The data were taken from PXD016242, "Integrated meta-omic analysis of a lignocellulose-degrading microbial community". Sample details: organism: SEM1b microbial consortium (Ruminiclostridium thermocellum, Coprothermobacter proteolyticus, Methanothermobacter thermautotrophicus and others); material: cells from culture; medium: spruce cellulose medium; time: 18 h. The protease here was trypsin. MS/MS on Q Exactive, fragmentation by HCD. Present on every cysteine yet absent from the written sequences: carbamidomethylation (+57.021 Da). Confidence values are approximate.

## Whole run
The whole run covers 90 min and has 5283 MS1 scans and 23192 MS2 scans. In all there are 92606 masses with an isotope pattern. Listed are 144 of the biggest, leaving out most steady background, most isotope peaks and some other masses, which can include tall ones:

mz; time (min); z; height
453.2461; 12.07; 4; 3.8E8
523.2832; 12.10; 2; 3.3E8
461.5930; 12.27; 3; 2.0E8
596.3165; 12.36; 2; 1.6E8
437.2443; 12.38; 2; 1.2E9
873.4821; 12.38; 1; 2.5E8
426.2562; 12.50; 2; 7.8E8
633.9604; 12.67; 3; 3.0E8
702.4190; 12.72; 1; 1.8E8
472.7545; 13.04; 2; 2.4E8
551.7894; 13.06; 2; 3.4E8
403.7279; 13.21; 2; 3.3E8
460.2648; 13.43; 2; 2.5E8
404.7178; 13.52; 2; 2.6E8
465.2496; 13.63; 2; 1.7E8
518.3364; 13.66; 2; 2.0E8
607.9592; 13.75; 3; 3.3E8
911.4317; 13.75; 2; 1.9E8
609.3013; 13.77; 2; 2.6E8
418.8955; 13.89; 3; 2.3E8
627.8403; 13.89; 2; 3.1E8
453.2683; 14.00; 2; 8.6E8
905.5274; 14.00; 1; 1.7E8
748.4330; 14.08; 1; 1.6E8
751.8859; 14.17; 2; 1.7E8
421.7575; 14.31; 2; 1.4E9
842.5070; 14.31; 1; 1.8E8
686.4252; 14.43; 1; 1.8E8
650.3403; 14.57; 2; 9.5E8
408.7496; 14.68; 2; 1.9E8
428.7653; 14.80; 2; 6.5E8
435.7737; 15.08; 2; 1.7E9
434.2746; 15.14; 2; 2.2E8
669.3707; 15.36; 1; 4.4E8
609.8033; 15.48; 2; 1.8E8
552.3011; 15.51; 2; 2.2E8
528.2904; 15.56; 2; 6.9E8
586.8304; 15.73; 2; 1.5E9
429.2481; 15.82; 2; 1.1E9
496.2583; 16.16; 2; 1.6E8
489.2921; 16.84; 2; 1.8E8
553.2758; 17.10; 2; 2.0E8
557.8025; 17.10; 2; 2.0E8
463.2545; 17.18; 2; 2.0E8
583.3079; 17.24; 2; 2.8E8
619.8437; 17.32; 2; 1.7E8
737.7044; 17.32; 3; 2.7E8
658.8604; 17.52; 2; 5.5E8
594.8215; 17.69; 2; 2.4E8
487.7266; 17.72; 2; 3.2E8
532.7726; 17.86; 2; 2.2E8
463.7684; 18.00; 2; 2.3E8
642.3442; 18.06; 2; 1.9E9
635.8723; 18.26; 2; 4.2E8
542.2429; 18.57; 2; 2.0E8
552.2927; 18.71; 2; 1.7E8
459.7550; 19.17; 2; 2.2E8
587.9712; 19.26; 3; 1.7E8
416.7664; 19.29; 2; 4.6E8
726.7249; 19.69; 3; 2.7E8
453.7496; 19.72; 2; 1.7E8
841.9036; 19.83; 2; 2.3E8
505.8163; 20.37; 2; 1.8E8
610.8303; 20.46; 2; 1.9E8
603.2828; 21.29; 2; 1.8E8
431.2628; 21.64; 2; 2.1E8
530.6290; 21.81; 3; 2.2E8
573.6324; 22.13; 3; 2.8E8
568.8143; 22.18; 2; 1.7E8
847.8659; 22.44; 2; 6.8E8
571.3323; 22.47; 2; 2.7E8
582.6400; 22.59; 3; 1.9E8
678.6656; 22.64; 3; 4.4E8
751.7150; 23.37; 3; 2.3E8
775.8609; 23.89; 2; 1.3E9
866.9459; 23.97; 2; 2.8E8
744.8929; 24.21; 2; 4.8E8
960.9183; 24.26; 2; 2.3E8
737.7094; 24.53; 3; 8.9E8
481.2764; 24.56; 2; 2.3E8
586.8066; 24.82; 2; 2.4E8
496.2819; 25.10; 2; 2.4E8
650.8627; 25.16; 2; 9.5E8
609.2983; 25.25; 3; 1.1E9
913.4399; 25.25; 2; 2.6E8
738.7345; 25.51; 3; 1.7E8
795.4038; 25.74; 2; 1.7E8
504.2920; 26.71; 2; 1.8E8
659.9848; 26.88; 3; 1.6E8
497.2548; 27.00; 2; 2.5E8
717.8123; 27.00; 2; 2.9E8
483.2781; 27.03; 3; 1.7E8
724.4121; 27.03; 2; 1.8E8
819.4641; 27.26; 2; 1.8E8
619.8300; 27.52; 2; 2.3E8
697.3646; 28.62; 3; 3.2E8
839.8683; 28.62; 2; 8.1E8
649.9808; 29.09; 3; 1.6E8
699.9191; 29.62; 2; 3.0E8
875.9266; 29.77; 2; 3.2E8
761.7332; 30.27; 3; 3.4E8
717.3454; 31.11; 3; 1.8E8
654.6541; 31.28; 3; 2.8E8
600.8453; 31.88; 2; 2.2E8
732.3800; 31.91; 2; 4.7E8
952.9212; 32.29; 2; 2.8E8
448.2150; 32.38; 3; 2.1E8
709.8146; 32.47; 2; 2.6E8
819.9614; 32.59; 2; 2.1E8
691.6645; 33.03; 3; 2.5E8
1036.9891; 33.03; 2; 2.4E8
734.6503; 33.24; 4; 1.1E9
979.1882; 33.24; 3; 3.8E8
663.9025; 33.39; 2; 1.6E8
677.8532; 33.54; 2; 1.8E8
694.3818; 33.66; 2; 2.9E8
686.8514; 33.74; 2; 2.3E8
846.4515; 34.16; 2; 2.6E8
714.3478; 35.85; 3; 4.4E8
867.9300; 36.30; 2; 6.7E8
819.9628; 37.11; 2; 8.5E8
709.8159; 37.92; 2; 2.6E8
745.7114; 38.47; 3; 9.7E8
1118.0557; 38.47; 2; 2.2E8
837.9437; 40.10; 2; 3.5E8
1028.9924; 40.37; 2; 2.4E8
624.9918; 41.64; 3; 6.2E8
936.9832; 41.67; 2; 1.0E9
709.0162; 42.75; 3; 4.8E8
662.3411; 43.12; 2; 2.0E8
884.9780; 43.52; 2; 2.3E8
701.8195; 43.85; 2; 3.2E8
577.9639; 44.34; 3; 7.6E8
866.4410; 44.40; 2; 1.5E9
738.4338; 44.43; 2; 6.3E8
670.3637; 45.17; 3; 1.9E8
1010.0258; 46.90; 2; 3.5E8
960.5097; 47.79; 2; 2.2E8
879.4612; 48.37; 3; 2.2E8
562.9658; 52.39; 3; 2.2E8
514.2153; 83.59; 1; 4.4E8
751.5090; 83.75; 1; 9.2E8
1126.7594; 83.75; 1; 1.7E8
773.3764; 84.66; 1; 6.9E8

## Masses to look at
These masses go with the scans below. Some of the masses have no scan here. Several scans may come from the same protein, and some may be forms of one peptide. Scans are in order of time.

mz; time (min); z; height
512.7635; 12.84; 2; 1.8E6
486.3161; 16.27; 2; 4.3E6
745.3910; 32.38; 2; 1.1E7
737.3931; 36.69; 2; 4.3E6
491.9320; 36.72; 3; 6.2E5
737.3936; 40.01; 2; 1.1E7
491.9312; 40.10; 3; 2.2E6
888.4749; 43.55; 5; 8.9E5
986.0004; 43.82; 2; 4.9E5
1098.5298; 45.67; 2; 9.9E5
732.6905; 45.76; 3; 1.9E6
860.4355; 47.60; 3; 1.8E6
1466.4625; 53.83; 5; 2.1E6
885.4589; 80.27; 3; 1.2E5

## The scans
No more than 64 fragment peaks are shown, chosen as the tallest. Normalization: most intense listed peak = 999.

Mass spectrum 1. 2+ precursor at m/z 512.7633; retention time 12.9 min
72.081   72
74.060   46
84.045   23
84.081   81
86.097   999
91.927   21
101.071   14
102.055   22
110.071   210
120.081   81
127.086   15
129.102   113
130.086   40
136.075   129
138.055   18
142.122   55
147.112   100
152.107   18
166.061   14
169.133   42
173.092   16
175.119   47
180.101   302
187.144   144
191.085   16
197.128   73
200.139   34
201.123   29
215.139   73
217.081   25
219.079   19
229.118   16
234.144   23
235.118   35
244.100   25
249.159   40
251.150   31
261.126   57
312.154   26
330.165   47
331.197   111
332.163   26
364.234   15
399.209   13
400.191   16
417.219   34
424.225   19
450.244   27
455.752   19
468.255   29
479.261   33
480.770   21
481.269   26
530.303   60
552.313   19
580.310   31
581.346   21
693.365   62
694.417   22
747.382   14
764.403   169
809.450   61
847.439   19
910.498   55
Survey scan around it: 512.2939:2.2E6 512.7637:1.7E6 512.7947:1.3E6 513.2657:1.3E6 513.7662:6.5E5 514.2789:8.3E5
Interpreted peaks: -
Assignment: not identified
A peptide near this m/z would explain some peaks: ITDILHPSK, 2+, precursor 512.29. Ions: 147.112: y1; 215.139: b2; 234.144: y2; 330.165: b3; 331.197: y3; 468.255: y4; 809.450: y7; 910.498: y8

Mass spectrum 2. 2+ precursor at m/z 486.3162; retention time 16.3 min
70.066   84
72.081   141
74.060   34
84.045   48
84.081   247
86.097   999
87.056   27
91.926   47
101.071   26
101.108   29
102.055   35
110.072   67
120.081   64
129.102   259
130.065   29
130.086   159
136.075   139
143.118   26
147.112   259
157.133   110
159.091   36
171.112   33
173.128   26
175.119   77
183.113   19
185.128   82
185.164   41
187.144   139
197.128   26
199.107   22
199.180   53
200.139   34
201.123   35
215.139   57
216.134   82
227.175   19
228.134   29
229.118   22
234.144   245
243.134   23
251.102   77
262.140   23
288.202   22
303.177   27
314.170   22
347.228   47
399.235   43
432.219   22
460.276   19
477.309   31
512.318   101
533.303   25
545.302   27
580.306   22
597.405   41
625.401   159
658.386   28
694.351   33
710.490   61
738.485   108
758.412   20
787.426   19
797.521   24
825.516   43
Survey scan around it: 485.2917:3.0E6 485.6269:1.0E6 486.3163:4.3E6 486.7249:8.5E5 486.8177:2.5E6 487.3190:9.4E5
Interpreted peaks: 84.045: E-H2O immonium; 84.081: K-NH3 immonium; 86.097: L/I immonium; 101.108: K immonium; 102.055: E immonium; 129.102: y1-H2O; 130.086: y1-NH3; 147.112: y1; 173.128: internal-LS-CO; 183.113: internal-LS-H2O; 199.180: internal-IL-CO; 201.123: internal-LS; 215.139: internal-LE-CO; 216.134: y2-H2O; 227.175: internal-IL; 234.144: y2; 243.134: internal-LE; 347.228: y3; 399.235: b3; 477.309: p-H2O++; 512.318: b4; 597.405: a5; 625.401: b5; 710.490: a6; 738.485: b6; 797.521: a7; 825.516: b7
Assignment: RLEILLSK - good
From: Histidine--tRNA ligase (hisS, B5Y8L3, Coprothermobacter proteolyticus)

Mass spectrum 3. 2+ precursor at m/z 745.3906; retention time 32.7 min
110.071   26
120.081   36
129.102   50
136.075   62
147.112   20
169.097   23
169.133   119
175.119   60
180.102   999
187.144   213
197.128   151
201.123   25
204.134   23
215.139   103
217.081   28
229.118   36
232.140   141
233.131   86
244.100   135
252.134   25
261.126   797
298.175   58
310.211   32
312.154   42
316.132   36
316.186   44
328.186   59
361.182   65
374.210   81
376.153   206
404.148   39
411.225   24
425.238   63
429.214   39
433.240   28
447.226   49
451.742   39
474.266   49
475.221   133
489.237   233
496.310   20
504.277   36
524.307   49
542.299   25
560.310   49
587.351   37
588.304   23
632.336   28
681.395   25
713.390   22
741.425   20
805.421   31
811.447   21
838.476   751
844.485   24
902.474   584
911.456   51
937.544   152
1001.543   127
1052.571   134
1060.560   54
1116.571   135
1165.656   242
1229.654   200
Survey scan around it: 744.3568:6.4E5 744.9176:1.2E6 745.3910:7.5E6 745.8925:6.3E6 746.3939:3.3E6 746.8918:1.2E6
Interpreted peaks: 175.119: y1; 197.128: b2-CH4SO; 232.140: y2; 233.131: a2; 261.126: b2; 310.211: b3-CH4SO; 312.154: internal-DVP; 316.132: internal-PAM(ox); 328.186: internal-LDV; 361.182: y3; 374.210: b3; 376.153: internal-M(ox)LD; 425.238: b4-CH4SO; 429.214: internal-PAM(ox)I; 451.742: y8++; 474.266: y4; 475.221: internal-M(ox)LDV; 489.237: b4; 524.307: b5-CH4SO; 542.299: internal-PAM(ox)II; 560.310: a5; 587.351: y5; 588.304: b5; 713.390: p-CH4SO++; 741.425: y7-CH4SO; 805.421: y7; 838.476: y8-CH4SO; 902.474: y8; 937.544: y9-CH4SO; 1001.543: y9; 1052.571: y10-CH4SO; 1116.571: y10; 1165.656: y11-CH4SO; 1229.654: y11
Assignment: IM(ox)LDVPAM(ox)IIEGR - firm
From: Copper amine oxidase-like domain-containing protein (Cthe_1912, A3DGQ2, Acetivibrio thermocellus)

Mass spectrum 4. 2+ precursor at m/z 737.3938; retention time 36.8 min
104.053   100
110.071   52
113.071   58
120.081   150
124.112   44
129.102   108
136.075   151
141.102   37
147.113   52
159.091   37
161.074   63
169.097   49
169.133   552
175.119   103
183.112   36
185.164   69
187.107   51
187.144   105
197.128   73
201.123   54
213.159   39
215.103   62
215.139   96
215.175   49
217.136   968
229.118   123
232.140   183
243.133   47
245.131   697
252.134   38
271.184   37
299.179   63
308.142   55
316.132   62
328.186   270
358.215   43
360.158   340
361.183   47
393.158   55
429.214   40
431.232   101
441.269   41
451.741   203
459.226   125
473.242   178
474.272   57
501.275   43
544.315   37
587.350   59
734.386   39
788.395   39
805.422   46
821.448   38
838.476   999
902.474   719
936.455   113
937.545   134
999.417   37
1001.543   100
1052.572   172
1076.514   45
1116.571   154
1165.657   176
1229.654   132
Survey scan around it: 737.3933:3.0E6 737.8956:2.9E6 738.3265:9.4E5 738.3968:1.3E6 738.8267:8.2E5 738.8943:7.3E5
Relative to scan 3, the neutral mass is about 15.99 Da lighter. The peaks in common include scan 3's y3, y5, y7, y8, y8++, y9, y10 and y11. Moved by the same mass: scan 3's b2 to 245.131, b3 to 358.215, b4 to 473.242.
Interpreted peaks: 104.053: M immonium; 141.102: internal-PA-CO; 169.097: internal-PA; 169.133: internal-VP-CO; 175.119: y1; 187.107: internal-DV-CO; 197.128: internal-VP; 201.123: internal-LD-CO; 215.103: internal-DV; 215.139: internal-IE-CO; 217.136: a2; 229.118: internal-LD; 232.140: y2; 243.133: internal-IE; 245.131: b2; 316.132: internal-PAM(ox); 328.186: internal-LDV; 358.215: b3; 360.158: internal-MLD; 361.183: y3; 429.214: internal-PAM(ox)I; 451.741: y8++; 459.226: internal-MLDV; 473.242: b4; 501.275: y9++; 587.350: y5; 734.386: y6; 788.395: y7-NH3; 805.422: y7; 838.476: y8-CH4SO; 902.474: y8; 937.545: y9-CH4SO; 1001.543: y9; 1052.572: y10-CH4SO; 1116.571: y10; 1165.657: y11-CH4SO; 1229.654: y11
Assignment: IMLDVPAM(ox)IIEGR - firm
From: Copper amine oxidase-like domain-containing protein (Cthe_1912, A3DGQ2, Acetivibrio thermocellus)

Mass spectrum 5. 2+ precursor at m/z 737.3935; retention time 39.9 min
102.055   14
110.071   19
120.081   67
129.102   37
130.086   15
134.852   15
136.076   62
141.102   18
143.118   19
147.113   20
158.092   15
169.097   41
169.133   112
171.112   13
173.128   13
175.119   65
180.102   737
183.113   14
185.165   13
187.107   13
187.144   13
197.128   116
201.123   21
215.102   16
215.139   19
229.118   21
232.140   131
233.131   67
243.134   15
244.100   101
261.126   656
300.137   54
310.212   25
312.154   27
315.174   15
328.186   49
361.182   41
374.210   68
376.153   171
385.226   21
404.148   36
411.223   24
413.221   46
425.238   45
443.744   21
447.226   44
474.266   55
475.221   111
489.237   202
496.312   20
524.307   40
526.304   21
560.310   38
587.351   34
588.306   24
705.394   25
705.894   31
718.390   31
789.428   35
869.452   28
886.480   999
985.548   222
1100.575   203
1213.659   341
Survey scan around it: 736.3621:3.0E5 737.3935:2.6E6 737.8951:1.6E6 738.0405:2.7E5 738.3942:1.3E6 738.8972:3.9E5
The same precursor as scan 4, but 3 min later. A modification may sit on another residue here, which would move the fragments between the two sites. The peaks in common include scan 4's y1, y2, y3 and y5.
Interpreted peaks: 102.055: E immonium; 141.102: internal-PA-CO; 158.092: y1-NH3; 169.097: internal-PA; 175.119: y1; 187.107: internal-DV-CO; 197.128: b2-CH4SO; 201.123: internal-LD-CO; 215.102: internal-DV; 215.139: internal-IE-CO; 229.118: internal-LD; 232.140: y2; 233.131: a2; 243.134: internal-IE; 261.126: b2; 300.137: internal-PAM; 310.212: b3-CH4SO; 312.154: internal-DVP; 328.186: internal-LDV; 361.182: y3; 374.210: b3; 376.153: internal-M(ox)LD; 413.221: internal-PAMI; 425.238: b4-CH4SO; 443.744: y8++; 474.266: y4; 475.221: internal-M(ox)LDV; 489.237: b4; 524.307: b5-CH4SO; 526.304: internal-PAMII; 560.310: a5; 587.351: y5; 588.306: b5; 705.394: p-CH4SO++; 705.894: p-CH4SO++ isotope; 718.390: y6; 789.428: y7; 869.452: y8-NH3; 886.480: y8; 985.548: y9; 1100.575: y10; 1213.659: y11
Assignment: IM(ox)LDVPAMIIEGR - firm
From: Copper amine oxidase-like domain-containing protein (Cthe_1912, A3DGQ2, Acetivibrio thermocellus)

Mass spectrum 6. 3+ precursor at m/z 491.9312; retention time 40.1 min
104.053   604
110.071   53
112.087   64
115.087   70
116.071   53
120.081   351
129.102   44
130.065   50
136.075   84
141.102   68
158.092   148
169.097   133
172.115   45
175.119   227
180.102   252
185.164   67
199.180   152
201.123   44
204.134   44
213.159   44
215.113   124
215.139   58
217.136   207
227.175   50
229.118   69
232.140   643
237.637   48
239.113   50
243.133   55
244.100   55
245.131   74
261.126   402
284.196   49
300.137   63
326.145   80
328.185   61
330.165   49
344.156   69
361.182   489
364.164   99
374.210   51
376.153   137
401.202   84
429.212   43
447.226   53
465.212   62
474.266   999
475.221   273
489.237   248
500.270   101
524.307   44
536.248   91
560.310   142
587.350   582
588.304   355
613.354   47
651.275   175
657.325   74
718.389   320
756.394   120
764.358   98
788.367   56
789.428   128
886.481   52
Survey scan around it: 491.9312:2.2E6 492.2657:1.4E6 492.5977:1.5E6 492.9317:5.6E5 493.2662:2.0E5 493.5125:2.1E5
Same neutral mass as scan 5, at another charge and at about the same time. Recurring here: scan 5's y1, y2, y3, y4, y5, y6, y7 and y8.
Interpreted peaks: 104.053: M immonium; 112.087: R-NH3 immonium; 141.102: internal-PA-CO; 158.092: y1-NH3; 169.097: internal-PA; 175.119: y1; 199.180: internal-II-CO; 201.123: internal-LD-CO; 215.113: y2-NH3; 215.139: internal-IE-CO; 217.136: internal-MI-CO; 227.175: internal-II; 229.118: internal-LD; 232.140: y2; 237.637: y4++; 243.133: internal-IE; 245.131: internal-MI; 261.126: b2; 300.137: internal-PAM; 328.185: internal-LDV; 344.156: y3-NH3; 361.182: y3; 374.210: b3; 376.153: internal-M(ox)LD; 474.266: y4; 475.221: internal-M(ox)LDV; 489.237: b4; 524.307: b5-CH4SO; 560.310: a5; 587.350: y5; 588.304: b5; 718.389: y6; 756.394: b7; 789.428: y7; 886.481: y8
Assignment: IM(ox)LDVPAMIIEGR - firm
From: Copper amine oxidase-like domain-containing protein (Cthe_1912, A3DGQ2, Acetivibrio thermocellus)

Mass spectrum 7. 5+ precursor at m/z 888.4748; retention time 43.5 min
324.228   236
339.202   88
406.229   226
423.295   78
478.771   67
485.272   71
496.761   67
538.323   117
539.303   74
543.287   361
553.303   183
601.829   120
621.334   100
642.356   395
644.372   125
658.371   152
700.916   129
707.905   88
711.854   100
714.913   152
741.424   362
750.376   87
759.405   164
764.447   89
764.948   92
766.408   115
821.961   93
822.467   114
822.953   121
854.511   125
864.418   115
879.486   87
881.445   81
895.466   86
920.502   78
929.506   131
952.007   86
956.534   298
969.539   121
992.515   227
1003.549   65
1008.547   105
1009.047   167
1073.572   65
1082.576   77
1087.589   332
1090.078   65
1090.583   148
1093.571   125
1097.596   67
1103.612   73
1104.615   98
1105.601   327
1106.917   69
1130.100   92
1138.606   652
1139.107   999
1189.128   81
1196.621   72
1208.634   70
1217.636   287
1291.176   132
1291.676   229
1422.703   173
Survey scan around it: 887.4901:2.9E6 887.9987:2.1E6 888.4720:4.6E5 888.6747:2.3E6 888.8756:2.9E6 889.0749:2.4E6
Interpreted peaks: 324.228: internal-IPL; 406.229: y4; 423.295: internal-PLIV; 485.272: y9++; 496.761: b9++; 538.323: internal-PLIVD; 543.287: y5; 553.303: b10++; 601.829: b11++; 621.334: b6; 642.356: y6; 658.371: b12++; 714.913: b13++; 741.424: y7; 750.376: b7; 759.405: y20+++; 764.447: b14++; 764.948: b14++ isotope; 821.961: b15++; 822.467: b15++ isotope; 854.511: y8; 864.418: b8; 895.466: y16++; 920.502: b17-H2O++; 929.506: b17++; 952.007: y17++; 969.539: y9; 992.515: b9; 1008.547: y18++; 1009.047: y18++ isotope; 1087.589: b10-H2O; 1090.078: y19++; 1090.583: y19++ isotope; 1097.596: y11; 1105.601: b10; 1130.100: y20-NH3++; 1138.606: y20++; 1139.107: y20++ isotope; 1189.128: y21++; 1208.634: y22-H2O++; 1217.636: y22++; 1291.176: y23++; 1291.676: y23++ isotope
Assignment: VAEIAHENKIPLIVDNTFGTPYLIRPFEYGADIVVHSATK - firm
From: Methionine gamma-lyase MdeA (mdeA, L7VPS5, Thermoclostridium stercorarium)

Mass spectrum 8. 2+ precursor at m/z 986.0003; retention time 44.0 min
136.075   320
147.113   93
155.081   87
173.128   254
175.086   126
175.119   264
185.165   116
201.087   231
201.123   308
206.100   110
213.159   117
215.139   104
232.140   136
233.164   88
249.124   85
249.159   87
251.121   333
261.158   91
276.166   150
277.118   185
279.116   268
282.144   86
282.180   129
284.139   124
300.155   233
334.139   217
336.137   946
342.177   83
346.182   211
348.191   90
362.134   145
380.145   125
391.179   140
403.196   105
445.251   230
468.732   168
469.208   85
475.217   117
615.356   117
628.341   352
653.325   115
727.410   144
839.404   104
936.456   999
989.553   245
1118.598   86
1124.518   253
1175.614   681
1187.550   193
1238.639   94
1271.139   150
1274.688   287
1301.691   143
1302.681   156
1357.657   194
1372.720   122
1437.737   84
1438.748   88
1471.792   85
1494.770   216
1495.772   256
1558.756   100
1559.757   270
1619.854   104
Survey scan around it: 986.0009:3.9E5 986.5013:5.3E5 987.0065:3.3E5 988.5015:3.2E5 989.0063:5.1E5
Interpreted peaks: 136.075: Y immonium; 173.128: a2; 175.119: y1; 201.123: b2; 232.140: y2; 334.139: internal-FEG; 346.182: y4; 348.191: b3; 445.251: y5; 615.356: y7; 989.553: y10; 1118.598: y11; 1175.614: y12; 1274.688: y13; 1437.737: y14; 1438.748: y14 isotope; 1494.770: y15; 1495.772: y15 isotope
Assignment: TVFEGYVGEFNLAVVGGGR - firm
From: Histidine--tRNA ligase (hisS, B5Y8L3, Coprothermobacter proteolyticus)

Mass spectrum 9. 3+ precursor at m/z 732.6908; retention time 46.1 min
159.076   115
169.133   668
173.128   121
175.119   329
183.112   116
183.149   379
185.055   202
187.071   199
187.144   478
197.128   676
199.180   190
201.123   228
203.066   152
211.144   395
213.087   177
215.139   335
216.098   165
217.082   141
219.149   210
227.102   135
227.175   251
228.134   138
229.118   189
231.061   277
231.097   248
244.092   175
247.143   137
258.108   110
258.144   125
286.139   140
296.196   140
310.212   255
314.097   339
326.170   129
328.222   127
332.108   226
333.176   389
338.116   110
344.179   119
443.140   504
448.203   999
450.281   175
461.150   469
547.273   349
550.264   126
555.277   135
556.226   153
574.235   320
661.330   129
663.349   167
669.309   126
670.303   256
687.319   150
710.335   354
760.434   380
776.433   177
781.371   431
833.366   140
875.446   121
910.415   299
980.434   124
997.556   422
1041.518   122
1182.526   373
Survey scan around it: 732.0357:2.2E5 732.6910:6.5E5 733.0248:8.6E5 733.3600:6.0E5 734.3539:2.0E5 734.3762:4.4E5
Interpreted peaks: 203.066: a2; 231.061: b2; 258.144: y2-H2O; 310.212: internal-LLT-H2O; 314.097: b3-H2O; 326.170: internal-TEI-H2O; 328.222: internal-LLT; 332.108: b3; 333.176: y3; 344.179: internal-TEI; 443.140: b4-H2O; 448.203: y4; 461.150: b4; 547.273: y5; 556.226: b5-H2O; 574.235: b5; 669.309: b6-H2O; 687.319: b6; 710.335: y6; 781.371: y7; 910.415: y8; 1182.526: y11
Assignment: DDTEILLTIGSQEAYVN(deam)GEK - firm
From: Copper amine oxidase-like domain-containing protein (Cthe_1912, A3DGQ2, Acetivibrio thermocellus)

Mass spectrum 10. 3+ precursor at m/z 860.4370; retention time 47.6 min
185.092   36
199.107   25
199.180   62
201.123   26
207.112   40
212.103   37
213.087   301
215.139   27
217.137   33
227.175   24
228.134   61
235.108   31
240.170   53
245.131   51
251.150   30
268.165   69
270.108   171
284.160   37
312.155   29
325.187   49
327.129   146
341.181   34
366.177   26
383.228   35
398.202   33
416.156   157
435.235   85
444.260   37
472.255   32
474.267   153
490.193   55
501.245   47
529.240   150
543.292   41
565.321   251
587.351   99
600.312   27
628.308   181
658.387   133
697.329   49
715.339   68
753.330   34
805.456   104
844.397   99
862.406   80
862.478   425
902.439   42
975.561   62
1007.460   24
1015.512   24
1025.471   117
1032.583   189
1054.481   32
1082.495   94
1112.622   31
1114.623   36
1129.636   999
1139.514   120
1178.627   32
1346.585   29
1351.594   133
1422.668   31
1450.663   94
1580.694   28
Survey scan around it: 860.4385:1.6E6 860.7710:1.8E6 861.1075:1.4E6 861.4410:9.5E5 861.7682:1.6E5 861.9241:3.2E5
Interpreted peaks: 185.092: internal-PD-CO; 207.112: internal-SF-CO; 212.103: internal-GGP; 213.087: internal-PD; 228.134: internal-GIG; 235.108: internal-SF; 251.150: internal-HL; 268.165: internal-PGI; 270.108: internal-GPD; 312.155: internal-PDV; 325.187: internal-PGIG; 327.129: internal-GGPD; 366.177: internal-DHL; 416.156: b3; 472.255: internal-PGIGF; 474.267: y4; 501.245: a4; 529.240: b4; 543.292: internal-PGIGFA; 565.321: y11++; 587.351: y5; 600.312: a5; 628.308: b5; 658.387: y6; 697.329: b6-H2O; 715.339: b6; 805.456: y7; 844.397: b7-H2O; 862.406: b7; 862.478: y8; 975.561: y9; 1007.460: b8-H2O; 1025.471: b8; 1032.583: y10; 1082.495: b9; 1129.636: y11; 1139.514: b10; 1351.594: b12; 1422.668: a13; 1450.663: b13
Assignment: YDHLVSFYGGPDVPGIGFAIGLER - firm
From: Histidine--tRNA ligase (hisS, B5Y8L3, Coprothermobacter proteolyticus)

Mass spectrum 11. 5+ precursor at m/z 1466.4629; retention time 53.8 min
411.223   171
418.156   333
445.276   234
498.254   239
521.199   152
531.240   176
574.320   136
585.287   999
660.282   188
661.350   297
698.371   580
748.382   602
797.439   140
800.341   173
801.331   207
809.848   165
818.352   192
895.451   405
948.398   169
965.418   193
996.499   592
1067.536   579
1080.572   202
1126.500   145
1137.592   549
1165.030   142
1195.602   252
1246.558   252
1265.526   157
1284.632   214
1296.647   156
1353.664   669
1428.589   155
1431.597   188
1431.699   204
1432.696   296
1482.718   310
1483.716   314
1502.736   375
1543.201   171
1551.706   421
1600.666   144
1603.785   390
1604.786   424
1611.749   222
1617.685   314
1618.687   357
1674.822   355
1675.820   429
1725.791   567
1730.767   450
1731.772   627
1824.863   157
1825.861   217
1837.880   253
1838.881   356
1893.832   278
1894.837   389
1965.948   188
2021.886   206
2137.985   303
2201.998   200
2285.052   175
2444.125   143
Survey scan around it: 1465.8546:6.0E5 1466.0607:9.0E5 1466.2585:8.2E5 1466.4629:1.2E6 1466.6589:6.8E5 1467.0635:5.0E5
Interpreted peaks: -
Assignment: not identified

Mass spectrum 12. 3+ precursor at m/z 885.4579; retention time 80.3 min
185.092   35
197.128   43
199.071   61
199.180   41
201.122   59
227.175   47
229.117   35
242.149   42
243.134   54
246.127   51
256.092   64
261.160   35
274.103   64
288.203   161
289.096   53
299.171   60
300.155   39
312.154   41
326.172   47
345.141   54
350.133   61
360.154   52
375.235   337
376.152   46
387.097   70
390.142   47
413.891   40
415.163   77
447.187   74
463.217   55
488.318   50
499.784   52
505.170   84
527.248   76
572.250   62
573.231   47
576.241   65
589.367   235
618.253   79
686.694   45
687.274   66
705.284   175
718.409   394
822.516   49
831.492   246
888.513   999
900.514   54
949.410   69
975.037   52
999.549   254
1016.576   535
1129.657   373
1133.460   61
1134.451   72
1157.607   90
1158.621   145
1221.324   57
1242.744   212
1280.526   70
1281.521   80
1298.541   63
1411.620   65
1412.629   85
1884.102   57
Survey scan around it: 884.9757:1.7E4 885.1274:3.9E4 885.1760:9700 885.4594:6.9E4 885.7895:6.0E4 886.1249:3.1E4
Interpreted peaks: 185.092: internal-SP; 199.071: b2-H2O; 199.180: internal-LL-CO; 201.122: internal-LS; 227.175: internal-LL; 242.149: internal-LQ; 243.134: internal-LE; 256.092: b3-H2O; 261.160: internal-FL; 274.103: b3; 288.203: y2; 289.096: internal-GAC; 299.171: internal-LQG; 300.155: internal-GLE; 345.141: b4; 375.235: y3; 390.142: internal-TGAC; 488.318: y4; 499.784: y9-H2O++; 505.170: b5; 589.367: y5; 718.409: y6; 831.492: y7; 888.513: y8; 999.549: y9-NH3; 1016.576: y9; 1129.657: y10; 1242.744: y11
Assignment: DTGACMSPFNAFLLLQGLETLSLR - good
From: Methionine gamma-lyase MdeA (mdeA, L7VPS5, Thermoclostridium stercorarium)

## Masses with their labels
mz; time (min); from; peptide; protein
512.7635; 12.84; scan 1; unknown; -
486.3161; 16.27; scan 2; RLEILLSK; hisS
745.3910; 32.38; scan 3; IM(ox)LDVPAM(ox)IIEGR; Copper amine oxidase-like domain-containing protein (A3DGQ2)
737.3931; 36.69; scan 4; IMLDVPAM(ox)IIEGR; Copper amine oxidase-like domain-containing protein (A3DGQ2)
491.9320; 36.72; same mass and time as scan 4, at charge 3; IMLDVPAM(ox)IIEGR; Copper amine oxidase-like domain-containing protein (A3DGQ2)
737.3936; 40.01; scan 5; IM(ox)LDVPAMIIEGR; Copper amine oxidase-like domain-containing protein (A3DGQ2)
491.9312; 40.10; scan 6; IM(ox)LDVPAMIIEGR; Copper amine oxidase-like domain-containing protein (A3DGQ2)
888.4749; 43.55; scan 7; VAEIAHENKIPLIVDNTFGTPYLIRPFEYGADIVVHSATK; mdeA
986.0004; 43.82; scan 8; TVFEGYVGEFNLAVVGGGR; hisS
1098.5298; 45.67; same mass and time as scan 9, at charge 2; DDTEILLTIGSQEAYVN(deam)GEK; Copper amine oxidase-like domain-containing protein (A3DGQ2)
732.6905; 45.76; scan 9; DDTEILLTIGSQEAYVN(deam)GEK; Copper amine oxidase-like domain-containing protein (A3DGQ2)
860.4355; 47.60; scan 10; YDHLVSFYGGPDVPGIGFAIGLER; hisS
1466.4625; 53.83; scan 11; unknown; -
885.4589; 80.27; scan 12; DTGACMSPFNAFLLLQGLETLSLR; mdeA

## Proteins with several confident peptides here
- Scans 2, 8 and 10: 3 peptides of Histidine--tRNA ligase (hisS, B5Y8L3, Coprothermobacter proteolyticus). These scans cover residues 21-28 and 260-302 of its 406 residues.
- Scans 3, 4, 5, 6 and 9: 2 peptides of Copper amine oxidase-like domain-containing protein (Cthe_1912, A3DGQ2, Acetivibrio thermocellus). These scans cover residues 474-506 of its 535 residues.
- Scans 7 and 12: 2 peptides of Methionine gamma-lyase MdeA (mdeA, L7VPS5, Thermoclostridium stercorarium). These scans cover residues 186-225 and 287-310 of its 445 residues.